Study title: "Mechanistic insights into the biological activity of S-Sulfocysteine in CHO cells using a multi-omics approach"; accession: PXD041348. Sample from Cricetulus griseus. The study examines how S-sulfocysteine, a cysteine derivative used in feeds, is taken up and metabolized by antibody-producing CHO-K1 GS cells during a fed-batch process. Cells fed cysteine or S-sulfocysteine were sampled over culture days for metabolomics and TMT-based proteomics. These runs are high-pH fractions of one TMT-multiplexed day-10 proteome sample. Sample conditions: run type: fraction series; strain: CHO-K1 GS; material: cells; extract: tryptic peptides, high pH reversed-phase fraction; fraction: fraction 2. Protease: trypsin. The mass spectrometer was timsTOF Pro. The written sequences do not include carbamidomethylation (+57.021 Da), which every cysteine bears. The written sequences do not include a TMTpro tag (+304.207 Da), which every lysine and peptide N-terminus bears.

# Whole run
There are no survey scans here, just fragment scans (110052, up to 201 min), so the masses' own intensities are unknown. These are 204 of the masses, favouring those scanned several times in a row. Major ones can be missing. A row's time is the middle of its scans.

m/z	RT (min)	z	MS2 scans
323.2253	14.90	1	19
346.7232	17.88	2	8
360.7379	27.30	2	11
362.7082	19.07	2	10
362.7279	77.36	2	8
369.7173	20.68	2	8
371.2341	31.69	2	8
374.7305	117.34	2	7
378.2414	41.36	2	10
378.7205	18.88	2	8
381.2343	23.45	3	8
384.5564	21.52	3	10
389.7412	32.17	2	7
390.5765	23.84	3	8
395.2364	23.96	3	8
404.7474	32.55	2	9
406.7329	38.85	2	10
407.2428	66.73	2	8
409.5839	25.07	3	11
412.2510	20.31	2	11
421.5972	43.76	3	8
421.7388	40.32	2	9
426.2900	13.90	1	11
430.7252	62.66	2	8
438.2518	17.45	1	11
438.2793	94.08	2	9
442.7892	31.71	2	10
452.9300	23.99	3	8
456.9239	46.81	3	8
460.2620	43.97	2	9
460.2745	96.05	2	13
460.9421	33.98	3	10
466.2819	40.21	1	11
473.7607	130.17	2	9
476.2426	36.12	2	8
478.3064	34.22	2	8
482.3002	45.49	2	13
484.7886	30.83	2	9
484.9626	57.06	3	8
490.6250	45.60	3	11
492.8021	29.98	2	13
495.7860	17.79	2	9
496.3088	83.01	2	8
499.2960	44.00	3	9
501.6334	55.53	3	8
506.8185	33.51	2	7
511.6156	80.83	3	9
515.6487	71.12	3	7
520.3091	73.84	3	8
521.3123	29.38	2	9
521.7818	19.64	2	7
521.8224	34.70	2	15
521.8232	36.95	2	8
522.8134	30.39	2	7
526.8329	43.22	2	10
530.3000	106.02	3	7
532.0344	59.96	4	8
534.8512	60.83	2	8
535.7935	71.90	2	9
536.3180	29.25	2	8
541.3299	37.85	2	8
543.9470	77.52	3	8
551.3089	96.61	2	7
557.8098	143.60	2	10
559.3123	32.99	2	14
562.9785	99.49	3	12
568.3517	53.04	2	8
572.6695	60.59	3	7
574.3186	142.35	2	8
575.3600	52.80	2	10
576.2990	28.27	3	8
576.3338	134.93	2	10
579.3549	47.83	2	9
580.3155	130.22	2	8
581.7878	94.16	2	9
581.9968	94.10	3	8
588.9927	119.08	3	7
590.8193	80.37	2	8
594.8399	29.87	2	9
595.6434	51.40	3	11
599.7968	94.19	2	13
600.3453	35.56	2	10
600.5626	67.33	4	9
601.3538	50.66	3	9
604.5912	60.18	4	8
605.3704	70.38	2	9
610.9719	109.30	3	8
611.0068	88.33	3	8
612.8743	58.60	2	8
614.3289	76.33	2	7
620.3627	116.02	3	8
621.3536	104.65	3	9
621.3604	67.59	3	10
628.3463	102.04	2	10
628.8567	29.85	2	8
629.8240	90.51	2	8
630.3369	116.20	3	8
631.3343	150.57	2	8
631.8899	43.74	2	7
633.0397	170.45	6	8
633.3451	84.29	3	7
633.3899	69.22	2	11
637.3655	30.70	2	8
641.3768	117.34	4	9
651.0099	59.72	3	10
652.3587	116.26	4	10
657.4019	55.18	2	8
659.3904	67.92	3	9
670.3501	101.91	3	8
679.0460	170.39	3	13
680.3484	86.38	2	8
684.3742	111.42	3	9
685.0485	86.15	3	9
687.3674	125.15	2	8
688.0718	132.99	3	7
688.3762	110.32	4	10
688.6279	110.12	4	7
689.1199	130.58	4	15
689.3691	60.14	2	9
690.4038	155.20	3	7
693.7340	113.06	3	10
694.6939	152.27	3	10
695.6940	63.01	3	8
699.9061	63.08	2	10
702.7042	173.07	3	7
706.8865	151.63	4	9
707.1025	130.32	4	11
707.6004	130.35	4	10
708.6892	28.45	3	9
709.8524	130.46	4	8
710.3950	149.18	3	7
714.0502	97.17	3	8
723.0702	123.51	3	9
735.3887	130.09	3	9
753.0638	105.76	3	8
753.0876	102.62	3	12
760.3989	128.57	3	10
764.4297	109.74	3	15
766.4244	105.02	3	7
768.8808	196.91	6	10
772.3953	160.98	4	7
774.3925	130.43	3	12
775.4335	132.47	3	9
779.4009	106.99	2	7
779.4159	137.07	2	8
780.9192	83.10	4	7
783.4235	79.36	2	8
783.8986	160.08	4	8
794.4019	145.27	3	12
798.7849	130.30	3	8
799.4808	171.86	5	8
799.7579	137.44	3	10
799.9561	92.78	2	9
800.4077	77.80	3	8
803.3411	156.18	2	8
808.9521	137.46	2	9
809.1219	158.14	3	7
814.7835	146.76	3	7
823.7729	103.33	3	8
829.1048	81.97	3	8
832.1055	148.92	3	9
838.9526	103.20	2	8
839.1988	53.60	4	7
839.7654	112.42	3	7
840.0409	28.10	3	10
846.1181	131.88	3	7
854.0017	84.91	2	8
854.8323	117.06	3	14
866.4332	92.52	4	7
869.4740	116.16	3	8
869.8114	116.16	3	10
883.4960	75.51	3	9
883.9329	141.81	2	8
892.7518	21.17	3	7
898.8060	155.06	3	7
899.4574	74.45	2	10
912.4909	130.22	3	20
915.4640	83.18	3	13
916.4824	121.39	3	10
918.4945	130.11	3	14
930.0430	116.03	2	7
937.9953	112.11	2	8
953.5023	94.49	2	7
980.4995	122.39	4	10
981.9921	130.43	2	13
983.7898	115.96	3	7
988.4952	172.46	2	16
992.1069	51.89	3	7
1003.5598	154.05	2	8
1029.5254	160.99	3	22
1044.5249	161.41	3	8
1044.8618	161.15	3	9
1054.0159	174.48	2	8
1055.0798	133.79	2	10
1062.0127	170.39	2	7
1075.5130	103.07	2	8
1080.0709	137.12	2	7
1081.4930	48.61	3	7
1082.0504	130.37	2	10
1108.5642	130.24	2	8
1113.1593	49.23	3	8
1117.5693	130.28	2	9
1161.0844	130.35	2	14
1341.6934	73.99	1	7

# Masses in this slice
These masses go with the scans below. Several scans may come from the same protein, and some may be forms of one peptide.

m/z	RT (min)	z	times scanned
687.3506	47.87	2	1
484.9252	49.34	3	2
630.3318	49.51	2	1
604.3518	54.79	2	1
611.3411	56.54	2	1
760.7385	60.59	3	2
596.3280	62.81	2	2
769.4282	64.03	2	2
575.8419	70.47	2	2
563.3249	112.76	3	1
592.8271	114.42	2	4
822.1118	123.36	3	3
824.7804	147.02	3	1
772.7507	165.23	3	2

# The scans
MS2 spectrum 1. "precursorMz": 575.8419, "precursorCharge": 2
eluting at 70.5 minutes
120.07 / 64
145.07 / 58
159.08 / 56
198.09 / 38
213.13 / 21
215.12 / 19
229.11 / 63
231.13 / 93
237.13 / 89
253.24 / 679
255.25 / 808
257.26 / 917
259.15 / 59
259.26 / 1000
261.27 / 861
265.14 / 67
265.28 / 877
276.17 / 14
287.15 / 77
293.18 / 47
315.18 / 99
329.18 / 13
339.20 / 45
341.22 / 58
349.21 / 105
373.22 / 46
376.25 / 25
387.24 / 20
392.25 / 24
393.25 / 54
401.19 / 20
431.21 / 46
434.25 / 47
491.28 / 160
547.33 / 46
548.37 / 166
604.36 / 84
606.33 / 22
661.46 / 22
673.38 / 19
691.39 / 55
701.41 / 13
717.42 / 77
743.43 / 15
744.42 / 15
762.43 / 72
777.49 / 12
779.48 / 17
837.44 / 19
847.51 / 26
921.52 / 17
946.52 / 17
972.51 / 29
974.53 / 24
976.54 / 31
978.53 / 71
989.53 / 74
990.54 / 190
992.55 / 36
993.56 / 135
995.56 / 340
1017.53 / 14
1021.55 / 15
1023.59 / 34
Top candidate: EIGSALTR
Estimated confidence: 0.90
From: Protein MTSS 1 isoform X8 (Mtss1, A0A9J7K083)
Matched peaks: [(717.42, "y7"), (434.25, "b1"), (547.33, "b2"), (604.36, "b3"), (691.39, "b4"), (762.43, "b5"), (673.38, "b4-H2O"), (744.42, "b5-H2O")]

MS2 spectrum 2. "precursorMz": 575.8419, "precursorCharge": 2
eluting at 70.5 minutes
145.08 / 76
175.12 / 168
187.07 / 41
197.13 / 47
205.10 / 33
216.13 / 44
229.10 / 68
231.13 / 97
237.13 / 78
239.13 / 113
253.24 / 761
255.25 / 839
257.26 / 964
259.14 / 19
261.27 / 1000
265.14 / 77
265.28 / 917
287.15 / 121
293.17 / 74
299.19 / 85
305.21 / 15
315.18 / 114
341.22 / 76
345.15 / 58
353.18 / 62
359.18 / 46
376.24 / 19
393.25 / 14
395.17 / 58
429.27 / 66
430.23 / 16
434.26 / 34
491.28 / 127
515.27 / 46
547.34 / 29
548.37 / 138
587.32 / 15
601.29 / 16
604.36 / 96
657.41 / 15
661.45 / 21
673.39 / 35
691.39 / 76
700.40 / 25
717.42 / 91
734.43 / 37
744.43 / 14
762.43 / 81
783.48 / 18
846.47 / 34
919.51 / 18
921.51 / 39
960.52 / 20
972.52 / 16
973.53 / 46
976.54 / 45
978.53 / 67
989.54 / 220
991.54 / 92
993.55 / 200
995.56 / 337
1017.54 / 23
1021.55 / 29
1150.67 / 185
Same precursor as scan 1 and at about the same time. Recurring here: scan 1's b1, b2, b3, b4, b5 and y7.
Top candidate: EIGSALTR
Estimated confidence: 0.90
From: Protein MTSS 1 isoform X8 (Mtss1, A0A9J7K083)
Matched peaks: [(175.12, "y1"), (717.42, "y7"), (434.26, "b1"), (547.34, "b2"), (604.36, "b3"), (691.39, "b4"), (762.43, "b5"), (259.14, "y2-NH3"), (587.32, "y6-NH3"), (700.40, "y7-NH3"), (673.39, "b4-H2O"), (744.43, "b5-H2O"), (734.43, "a5"), (1150.67, "precursor"), (305.21, "intact tag")]

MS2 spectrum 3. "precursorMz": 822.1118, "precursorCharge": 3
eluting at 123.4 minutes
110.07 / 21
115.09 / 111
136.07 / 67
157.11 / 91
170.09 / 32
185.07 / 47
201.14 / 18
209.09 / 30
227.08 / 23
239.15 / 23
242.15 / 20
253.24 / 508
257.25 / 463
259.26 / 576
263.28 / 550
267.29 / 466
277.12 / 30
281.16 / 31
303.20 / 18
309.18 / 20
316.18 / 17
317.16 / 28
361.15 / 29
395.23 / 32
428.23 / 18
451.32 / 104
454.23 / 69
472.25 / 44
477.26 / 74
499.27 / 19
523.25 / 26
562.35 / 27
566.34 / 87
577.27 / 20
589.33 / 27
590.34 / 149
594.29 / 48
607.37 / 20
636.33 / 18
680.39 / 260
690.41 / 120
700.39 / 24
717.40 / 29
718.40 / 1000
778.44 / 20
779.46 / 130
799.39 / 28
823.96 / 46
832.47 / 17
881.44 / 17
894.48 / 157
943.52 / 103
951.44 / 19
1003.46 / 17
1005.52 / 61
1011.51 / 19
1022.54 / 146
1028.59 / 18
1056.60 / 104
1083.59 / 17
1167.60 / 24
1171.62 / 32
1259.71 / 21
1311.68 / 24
Top candidate: GDIQPQLDSALQDVNDK
Estimated confidence: 0.99
From: Protein MTSS 1 isoform X8 (Mtss1, A0A9J7K083)
Matched peaks: [(451.32, "y1"), (566.34, "y2"), (680.39, "y3"), (779.46, "y4"), (894.48, "y5"), (1022.54, "y6"), (477.26, "b2"), (590.34, "b3"), (718.40, "b4"), (943.52, "b6"), (1056.60, "b7"), (1171.62, "b8"), (1005.52, "y6-NH3"), (700.39, "b4-H2O"), (1311.68, "b10-H2O"), (562.35, "a3"), (690.41, "a4"), (454.23, "int(DIQP)")]

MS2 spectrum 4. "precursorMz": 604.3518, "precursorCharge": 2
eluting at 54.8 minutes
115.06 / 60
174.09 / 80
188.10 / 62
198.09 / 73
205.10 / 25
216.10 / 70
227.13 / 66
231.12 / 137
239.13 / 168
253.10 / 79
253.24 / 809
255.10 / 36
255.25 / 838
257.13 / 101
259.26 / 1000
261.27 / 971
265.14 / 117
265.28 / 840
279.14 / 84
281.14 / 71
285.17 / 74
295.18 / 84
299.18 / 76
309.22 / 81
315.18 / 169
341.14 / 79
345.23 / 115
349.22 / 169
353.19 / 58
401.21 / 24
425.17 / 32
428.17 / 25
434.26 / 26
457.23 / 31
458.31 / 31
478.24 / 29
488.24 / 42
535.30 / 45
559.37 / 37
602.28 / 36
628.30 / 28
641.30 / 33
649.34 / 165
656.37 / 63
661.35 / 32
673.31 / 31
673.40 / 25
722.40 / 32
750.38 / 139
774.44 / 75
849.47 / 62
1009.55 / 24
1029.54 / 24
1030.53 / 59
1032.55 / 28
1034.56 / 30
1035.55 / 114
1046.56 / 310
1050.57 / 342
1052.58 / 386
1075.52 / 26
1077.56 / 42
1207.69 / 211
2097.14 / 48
Top candidate: ETNTVLAR
Estimated confidence: 0.90
From: RalBP1 associated Eps domain containing protein (Reps1, A0A8C2MZM2)
Matched peaks: [(458.31, "y4"), (673.40, "y6"), (774.44, "y7"), (434.26, "b1"), (535.30, "b2"), (649.34, "b3"), (750.38, "b4"), (849.47, "b5"), (656.37, "y6-NH3"), (722.40, "a4"), (1207.69, "precursor")]

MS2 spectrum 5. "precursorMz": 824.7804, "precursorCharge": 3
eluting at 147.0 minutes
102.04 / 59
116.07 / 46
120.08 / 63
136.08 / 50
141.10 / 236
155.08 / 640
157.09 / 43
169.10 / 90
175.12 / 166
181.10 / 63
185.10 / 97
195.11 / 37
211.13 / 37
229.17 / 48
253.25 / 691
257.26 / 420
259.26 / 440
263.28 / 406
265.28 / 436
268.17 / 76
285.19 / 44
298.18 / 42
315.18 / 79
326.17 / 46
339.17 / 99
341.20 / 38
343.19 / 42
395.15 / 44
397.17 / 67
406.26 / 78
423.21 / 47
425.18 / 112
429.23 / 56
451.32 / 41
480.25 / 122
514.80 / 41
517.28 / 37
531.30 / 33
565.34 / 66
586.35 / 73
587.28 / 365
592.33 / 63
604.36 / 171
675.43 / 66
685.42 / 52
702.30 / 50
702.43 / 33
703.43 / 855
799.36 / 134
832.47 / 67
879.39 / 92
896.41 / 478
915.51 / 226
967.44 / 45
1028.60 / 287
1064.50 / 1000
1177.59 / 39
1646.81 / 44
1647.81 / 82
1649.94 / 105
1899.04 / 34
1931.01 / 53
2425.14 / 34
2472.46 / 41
Top candidate: TPTVPDLPGLLPAPPDGPEER
Estimated confidence: 0.99
From: Protein MTSS 1 isoform X8 (Mtss1, A0A9J7K083)
Matched peaks: [(175.12, "y1"), (587.28, "y5"), (702.30, "y6"), (799.36, "y7"), (896.41, "y8"), (967.44, "y9"), (1064.50, "y10"), (1177.59, "y11"), (406.26, "b1"), (604.36, "b3"), (703.43, "b4"), (915.51, "b6"), (1028.60, "b7"), (879.39, "y8-NH3"), (586.35, "b3-H2O"), (685.42, "b4-H2O"), (675.43, "a4"), (141.10, "int(PA-CO)"), (155.08, "int(PG)"), (169.10, "int(PA)"), (268.17, "int(LPG)"), (298.18, "int(PTV)"), (326.17, "int(PDL)"), (480.25, "int(PDLPG)")]

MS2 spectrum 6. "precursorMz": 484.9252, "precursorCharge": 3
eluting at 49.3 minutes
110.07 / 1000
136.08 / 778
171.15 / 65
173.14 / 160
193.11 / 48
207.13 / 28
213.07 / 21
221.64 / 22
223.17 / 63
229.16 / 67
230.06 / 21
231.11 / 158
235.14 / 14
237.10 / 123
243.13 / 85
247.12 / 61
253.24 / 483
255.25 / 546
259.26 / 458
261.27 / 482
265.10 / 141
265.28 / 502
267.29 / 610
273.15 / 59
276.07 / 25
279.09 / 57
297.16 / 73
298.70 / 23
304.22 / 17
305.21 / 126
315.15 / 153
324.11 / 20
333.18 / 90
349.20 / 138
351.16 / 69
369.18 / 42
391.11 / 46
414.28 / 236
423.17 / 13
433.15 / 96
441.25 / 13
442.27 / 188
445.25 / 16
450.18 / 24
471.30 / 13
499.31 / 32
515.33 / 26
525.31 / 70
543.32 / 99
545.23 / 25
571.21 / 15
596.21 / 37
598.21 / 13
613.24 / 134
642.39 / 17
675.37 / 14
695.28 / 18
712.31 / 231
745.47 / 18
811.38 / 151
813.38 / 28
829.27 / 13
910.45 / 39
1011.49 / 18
Top candidate: HTVVVYCDR
Estimated confidence: 0.99
From: Dephospho-CoA kinase domain-containing protein (Dcakd, G3HLM0)
Matched peaks: [(450.18, "y3"), (613.24, "y4"), (712.31, "y5"), (811.38, "y6"), (910.45, "y7"), (1011.49, "y8"), (442.27, "b1"), (221.64, "b1++"), (543.32, "b2"), (642.39, "b3"), (433.15, "y3-NH3"), (596.21, "y4-NH3"), (695.28, "y5-NH3"), (525.31, "b2-H2O"), (414.28, "a1"), (515.33, "a2"), (423.17, "int(VYC)"), (110.07, "imm H"), (136.08, "imm Y"), (305.21, "intact tag")]

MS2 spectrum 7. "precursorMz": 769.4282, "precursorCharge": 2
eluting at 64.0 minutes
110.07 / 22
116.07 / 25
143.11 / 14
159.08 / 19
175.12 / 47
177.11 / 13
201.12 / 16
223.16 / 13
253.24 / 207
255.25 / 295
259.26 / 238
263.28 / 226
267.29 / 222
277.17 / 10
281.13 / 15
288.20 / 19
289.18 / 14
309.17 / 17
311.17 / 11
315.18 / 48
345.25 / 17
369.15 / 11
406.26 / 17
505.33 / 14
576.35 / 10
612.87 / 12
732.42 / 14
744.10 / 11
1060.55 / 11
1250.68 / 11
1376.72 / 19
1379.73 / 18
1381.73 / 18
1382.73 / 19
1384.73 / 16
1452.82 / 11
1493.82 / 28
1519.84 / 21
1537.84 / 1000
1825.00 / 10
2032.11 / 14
Top candidate: TVASATTANEIR
Estimated confidence: 0.90
From: RalBP1 associated Eps domain containing protein (Reps1, A0A8C2MZM2)
Matched peaks: [(175.12, "y1"), (288.20, "y2"), (406.26, "b1"), (505.33, "b2"), (1250.68, "b10")]

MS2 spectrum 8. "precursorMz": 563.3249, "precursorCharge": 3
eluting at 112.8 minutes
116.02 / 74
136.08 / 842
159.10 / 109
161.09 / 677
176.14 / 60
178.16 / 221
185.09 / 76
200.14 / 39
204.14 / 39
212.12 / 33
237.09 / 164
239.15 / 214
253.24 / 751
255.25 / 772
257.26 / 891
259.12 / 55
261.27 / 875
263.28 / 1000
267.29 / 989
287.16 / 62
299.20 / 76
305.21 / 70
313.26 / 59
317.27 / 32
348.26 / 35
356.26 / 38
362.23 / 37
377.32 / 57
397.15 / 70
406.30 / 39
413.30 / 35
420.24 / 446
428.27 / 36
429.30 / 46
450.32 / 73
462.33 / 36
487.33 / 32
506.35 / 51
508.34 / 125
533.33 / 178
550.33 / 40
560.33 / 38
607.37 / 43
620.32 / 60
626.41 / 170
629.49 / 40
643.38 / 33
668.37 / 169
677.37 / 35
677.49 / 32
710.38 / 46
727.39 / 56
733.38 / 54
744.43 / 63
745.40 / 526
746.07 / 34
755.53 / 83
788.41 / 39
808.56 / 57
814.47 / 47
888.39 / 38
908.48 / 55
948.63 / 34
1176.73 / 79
Top candidate: none found

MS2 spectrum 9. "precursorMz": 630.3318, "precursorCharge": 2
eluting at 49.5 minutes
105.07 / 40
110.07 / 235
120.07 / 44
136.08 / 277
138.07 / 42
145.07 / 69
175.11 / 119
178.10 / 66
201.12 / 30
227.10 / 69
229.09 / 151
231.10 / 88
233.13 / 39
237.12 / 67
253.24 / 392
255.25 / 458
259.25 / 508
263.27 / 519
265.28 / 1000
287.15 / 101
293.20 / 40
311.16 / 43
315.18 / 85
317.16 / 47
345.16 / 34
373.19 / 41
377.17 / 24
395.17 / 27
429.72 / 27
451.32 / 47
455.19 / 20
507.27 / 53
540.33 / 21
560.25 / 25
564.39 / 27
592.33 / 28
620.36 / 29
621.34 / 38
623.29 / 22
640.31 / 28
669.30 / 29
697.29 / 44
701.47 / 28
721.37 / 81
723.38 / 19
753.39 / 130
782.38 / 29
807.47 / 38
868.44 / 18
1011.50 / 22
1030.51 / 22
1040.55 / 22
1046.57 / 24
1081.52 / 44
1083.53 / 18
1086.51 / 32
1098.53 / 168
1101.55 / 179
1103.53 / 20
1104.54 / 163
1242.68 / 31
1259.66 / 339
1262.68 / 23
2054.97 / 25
Top candidate: no peptide assigned

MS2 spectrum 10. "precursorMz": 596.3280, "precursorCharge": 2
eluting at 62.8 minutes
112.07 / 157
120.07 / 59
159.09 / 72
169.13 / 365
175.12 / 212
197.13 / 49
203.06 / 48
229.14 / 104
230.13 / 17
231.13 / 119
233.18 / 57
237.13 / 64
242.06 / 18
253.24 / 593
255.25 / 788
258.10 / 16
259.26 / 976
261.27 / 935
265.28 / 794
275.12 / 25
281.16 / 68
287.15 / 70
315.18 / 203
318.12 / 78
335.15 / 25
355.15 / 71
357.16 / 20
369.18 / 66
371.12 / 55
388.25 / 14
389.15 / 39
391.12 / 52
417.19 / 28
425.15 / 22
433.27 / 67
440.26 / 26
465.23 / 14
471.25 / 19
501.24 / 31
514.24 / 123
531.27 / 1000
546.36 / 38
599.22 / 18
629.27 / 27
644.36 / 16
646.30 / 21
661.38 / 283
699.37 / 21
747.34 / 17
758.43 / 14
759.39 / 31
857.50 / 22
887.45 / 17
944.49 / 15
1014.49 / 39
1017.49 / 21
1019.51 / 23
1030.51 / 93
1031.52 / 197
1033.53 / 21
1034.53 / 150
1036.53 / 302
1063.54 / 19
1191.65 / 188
Top candidate: QLDPVCR
Estimated confidence: 0.99
From: Selenoprotein F (Selenof, A0A9J7HWN9)
Matched peaks: [(175.12, "y1"), (335.15, "y2"), (531.27, "y4"), (646.30, "y5"), (759.39, "y6"), (433.27, "b1"), (546.36, "b2"), (661.38, "b3"), (758.43, "b4"), (857.50, "b5"), (318.12, "y2-NH3"), (417.19, "y3-NH3"), (514.24, "y4-NH3"), (629.27, "y5-NH3"), (644.36, "b3-NH3"), (1191.65, "precursor")]

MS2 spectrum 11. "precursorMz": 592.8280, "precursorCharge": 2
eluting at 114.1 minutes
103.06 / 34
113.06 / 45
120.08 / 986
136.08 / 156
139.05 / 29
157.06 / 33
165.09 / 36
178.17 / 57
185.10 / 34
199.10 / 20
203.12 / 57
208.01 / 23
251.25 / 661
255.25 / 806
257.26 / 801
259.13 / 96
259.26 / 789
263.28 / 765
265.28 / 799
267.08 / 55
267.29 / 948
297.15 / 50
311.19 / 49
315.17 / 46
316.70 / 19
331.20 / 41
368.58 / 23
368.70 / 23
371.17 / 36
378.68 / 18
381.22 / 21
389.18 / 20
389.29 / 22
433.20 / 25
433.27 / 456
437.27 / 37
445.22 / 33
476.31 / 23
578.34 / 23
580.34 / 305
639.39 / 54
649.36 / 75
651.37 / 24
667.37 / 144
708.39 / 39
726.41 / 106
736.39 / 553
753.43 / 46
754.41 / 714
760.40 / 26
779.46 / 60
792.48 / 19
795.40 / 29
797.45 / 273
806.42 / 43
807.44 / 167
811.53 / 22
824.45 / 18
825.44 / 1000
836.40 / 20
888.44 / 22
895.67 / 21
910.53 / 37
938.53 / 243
Top candidate: QFSSALID
Estimated confidence: 0.95
From: Protein MTSS 1 isoform X8 (Mtss1, A0A9J7K083)
Matched peaks: [(433.27, "b1"), (580.34, "b2"), (667.37, "b3"), (754.41, "b4"), (825.44, "b5"), (938.53, "b6"), (649.36, "b3-H2O"), (736.39, "b4-H2O"), (726.41, "a4"), (797.45, "a5"), (910.53, "a6"), (120.08, "imm F")]

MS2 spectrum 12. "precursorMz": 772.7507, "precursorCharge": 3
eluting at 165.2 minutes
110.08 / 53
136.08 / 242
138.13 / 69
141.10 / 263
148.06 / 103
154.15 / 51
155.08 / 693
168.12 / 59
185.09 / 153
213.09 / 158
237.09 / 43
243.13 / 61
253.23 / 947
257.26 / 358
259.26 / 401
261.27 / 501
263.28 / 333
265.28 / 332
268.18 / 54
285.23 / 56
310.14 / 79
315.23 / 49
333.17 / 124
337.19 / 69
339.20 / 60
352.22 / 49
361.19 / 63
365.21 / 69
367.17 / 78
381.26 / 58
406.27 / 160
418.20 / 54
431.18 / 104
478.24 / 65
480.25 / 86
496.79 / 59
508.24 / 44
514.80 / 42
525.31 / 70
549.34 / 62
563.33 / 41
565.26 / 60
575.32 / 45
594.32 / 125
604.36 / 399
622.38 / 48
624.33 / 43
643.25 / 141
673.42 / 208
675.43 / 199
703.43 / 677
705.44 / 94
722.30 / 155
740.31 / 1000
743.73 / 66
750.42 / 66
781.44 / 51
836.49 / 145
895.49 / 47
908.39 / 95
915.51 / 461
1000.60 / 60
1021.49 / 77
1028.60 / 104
Against scan 5, this peptide measures about 156.09 Da lighter. Shared peaks include scan 5's b1, b3, b4, b6 and b7. Shifted by that mass: scan 5's y5 to 431.18 (y4 here), y8 to 740.31 (y7 here), y11 to 1021.49 (y10 here).
Top candidate: TPTVPDLPGLLPAPPDGPEE
Estimated confidence: 0.99
From: Protein MTSS 1 isoform X8 (Mtss1, A0A9J7K083)
Matched peaks: [(148.06, "y1"), (431.18, "y4"), (740.31, "y7"), (1021.49, "y10"), (406.27, "b1"), (604.36, "b3"), (703.43, "b4"), (915.51, "b6"), (1028.60, "b7"), (722.30, "y7-H2O"), (675.43, "a4"), (1000.60, "a7"), (310.14, "int(PPD)"), (367.17, "int(PPDG)"), (480.25, "int(PDLPG)"), (549.34, "int(PGLLPA)")]

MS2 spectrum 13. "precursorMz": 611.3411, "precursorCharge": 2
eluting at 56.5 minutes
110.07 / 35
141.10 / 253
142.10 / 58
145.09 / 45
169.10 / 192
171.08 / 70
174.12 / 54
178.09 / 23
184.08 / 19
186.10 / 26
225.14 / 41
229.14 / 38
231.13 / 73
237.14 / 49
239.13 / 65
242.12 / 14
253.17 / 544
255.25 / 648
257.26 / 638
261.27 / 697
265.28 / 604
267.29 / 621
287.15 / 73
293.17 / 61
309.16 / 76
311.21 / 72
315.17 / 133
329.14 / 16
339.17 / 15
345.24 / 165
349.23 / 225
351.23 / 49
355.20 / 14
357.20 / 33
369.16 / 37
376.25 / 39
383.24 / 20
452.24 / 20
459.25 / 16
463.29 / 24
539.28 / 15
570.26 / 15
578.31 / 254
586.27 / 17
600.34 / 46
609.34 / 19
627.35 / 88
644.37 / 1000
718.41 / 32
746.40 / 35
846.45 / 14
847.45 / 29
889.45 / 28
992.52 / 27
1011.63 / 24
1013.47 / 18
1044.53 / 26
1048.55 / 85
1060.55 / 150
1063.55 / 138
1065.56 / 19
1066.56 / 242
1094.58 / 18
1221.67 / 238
Top candidate: ASDPATSLR
Estimated confidence: 0.95
From: RalBP1 associated Eps domain containing protein (Reps1, A0A8C2MZM2)
Matched peaks: [(644.37, "y6"), (376.25, "b1"), (463.29, "b2"), (578.31, "b3"), (746.40, "b5"), (847.45, "b6"), (459.25, "y4-NH3"), (627.35, "y6-NH3"), (1221.67, "precursor")]

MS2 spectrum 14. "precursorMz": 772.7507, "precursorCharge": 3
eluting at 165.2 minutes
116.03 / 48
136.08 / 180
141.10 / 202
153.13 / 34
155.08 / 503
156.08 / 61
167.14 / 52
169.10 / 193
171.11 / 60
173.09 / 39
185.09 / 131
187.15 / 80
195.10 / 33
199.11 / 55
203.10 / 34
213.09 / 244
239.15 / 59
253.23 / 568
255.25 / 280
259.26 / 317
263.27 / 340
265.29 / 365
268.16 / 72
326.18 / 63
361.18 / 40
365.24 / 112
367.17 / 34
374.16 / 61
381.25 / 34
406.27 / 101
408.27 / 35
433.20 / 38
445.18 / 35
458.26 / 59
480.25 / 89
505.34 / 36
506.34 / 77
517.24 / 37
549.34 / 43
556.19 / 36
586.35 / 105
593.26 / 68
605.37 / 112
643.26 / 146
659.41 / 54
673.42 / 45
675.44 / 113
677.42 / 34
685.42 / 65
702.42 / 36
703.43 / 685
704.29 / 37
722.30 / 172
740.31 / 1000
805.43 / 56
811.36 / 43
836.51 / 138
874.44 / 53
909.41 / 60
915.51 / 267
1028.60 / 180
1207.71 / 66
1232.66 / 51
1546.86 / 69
The same precursor as scan 12 and at about the same time. Shared peaks include scan 12's b1, b4, b6, b7 and y7.
Top candidate: TPTVPDLPGLLPAPPDGPEE
Estimated confidence: 0.90
From: Protein MTSS 1 isoform X8 (Mtss1, A0A9J7K083)
Matched peaks: [(374.16, "y3"), (643.26, "y6"), (740.31, "y7"), (406.27, "b1"), (703.43, "b4"), (915.51, "b6"), (1028.60, "b7"), (722.30, "y7-H2O"), (586.35, "b3-H2O"), (685.42, "b4-H2O"), (675.44, "a4"), (480.25, "int(PDLPG)"), (549.34, "int(PGLLPA)"), (593.26, "int(PPDGPE)")]

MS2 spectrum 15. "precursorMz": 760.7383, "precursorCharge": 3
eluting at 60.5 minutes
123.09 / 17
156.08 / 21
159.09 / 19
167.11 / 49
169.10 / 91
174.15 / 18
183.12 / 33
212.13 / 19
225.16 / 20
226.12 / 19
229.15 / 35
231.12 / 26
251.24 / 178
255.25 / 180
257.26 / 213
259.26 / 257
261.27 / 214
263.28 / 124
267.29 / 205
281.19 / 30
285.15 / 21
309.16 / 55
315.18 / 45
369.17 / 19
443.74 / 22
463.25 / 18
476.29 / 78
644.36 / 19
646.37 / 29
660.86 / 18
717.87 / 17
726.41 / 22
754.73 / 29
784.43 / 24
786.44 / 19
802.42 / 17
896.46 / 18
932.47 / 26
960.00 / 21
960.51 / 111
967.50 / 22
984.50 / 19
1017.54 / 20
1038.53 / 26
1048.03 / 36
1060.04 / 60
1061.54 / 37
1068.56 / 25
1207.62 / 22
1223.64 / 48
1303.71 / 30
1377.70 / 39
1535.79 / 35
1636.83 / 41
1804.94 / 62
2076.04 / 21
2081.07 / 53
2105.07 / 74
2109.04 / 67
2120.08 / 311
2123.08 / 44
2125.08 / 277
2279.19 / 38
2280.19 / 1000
Top candidate: GGGPATTGGPPAAAEEVQRPR
Estimated confidence: 0.90
From: Protein MTSS 1 isoform X8 (Mtss1, A0A9J7K083)
Matched peaks: [(1223.64, "y11"), (660.86, "y12++"), (1377.70, "y13"), (717.87, "y14++"), (1535.79, "y15"), (1636.83, "y16"), (1804.94, "y18"), (960.00, "y20++"), (644.36, "b5"), (960.51, "b9"), (896.46, "y7-NH3"), (967.50, "y8-NH3"), (1038.53, "y9-NH3"), (1207.62, "b12-H2O"), (754.73, "precursor-H2O+++"), (2280.19, "precursor")]

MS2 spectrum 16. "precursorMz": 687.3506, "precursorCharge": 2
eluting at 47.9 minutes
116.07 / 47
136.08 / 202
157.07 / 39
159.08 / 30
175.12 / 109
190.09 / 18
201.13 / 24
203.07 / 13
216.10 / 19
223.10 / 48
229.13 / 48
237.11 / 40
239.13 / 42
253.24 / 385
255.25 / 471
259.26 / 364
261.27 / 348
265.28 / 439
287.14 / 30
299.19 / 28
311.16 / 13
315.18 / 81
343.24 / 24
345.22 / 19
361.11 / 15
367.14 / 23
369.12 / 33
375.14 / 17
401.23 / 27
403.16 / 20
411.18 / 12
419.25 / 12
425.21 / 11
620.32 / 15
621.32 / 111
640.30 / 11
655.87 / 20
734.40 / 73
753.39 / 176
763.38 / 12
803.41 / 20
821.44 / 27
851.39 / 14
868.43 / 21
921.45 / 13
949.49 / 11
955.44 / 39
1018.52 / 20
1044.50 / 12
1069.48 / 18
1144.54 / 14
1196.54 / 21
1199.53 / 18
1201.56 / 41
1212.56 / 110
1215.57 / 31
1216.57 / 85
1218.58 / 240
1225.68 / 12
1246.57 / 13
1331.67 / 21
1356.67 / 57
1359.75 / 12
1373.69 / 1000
Top candidate: NSDISQSYR
Estimated confidence: 0.99
From: Protein MTSS 1 isoform X8 (Mtss1, A0A9J7K083)
Matched peaks: [(175.12, "y1"), (425.21, "y3"), (640.30, "y5"), (753.39, "y6"), (868.43, "y7"), (955.44, "y8"), (419.25, "b1"), (621.32, "b3"), (734.40, "b4"), (821.44, "b5"), (949.49, "b6"), (851.39, "y7-NH3"), (803.41, "b5-H2O"), (1018.52, "b7-H2O"), (1373.69, "precursor"), (136.08, "imm Y")]

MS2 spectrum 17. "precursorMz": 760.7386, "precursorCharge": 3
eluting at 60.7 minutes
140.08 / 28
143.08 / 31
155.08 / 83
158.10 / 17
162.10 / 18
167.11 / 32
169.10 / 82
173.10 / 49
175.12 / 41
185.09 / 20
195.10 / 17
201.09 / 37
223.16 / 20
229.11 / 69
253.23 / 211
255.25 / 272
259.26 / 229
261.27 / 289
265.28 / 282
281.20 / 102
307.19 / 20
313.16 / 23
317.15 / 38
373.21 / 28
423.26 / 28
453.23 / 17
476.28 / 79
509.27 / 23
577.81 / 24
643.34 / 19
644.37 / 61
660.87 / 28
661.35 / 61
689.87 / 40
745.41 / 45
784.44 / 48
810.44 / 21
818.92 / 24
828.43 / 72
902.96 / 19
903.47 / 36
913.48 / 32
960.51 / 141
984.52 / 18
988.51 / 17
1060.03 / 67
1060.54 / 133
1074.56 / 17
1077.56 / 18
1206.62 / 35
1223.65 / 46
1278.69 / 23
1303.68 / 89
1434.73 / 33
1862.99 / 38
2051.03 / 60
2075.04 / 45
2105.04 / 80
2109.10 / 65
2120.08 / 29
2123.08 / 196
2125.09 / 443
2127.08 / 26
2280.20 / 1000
The same precursor as scan 15 and at about the same time. The peaks in common include that scan's b5, b9 and y11.
Top candidate: GGGPATTGGPPAAAEEVQRPR
Estimated confidence: 0.90
From: Protein MTSS 1 isoform X8 (Mtss1, A0A9J7K083)
Matched peaks: [(175.12, "y1"), (784.44, "y6"), (913.48, "y7"), (984.52, "y8"), (1223.65, "y11"), (1434.73, "y14"), (818.92, "y16++"), (902.96, "y18++"), (476.28, "b3"), (644.37, "b5"), (745.41, "b6"), (903.47, "b8"), (960.51, "b9"), (1206.62, "y11-NH3"), (1303.68, "y12-NH3"), (1278.69, "b13-H2O"), (2280.20, "precursor")]

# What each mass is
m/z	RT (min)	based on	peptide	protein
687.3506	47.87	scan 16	NSDISQSYR	Mtss1
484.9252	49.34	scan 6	HTVVVYCDR	Dcakd
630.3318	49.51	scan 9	not assigned	-
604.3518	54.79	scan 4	ETNTVLAR	Reps1
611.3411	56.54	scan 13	ASDPATSLR	Reps1
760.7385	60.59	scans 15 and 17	GGGPATTGGPPAAAEEVQRPR	Mtss1
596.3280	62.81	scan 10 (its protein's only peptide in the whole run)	QLDPVCR	Selenof (rests on one peptide)
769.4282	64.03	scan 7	TVASATTANEIR	Reps1
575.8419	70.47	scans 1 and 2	EIGSALTR	Mtss1
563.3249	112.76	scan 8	not assigned	-
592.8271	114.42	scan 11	QFSSALID	Mtss1
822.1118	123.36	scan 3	GDIQPQLDSALQDVNDK	Mtss1
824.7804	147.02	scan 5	TPTVPDLPGLLPAPPDGPEER	Mtss1
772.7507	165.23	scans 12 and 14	TPTVPDLPGLLPAPPDGPEE	Mtss1

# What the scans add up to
- Scans 1, 2, 3, 5, 11, 12, 14, 15, 16 and 17: 7 peptides of Protein MTSS 1 isoform X8 (Mtss1, A0A9J7K083). These scans cover residues 74-81, 95-102, 160-176, 443-463, 570-578 and 639-659 of its 775 residues.
- Scans 4, 7 and 13: 3 peptides of RalBP1 associated Eps domain containing protein (Reps1, A0A8C2MZM2). These scans cover residues 258-269, 661-669 and 757-764 of its 796 residues.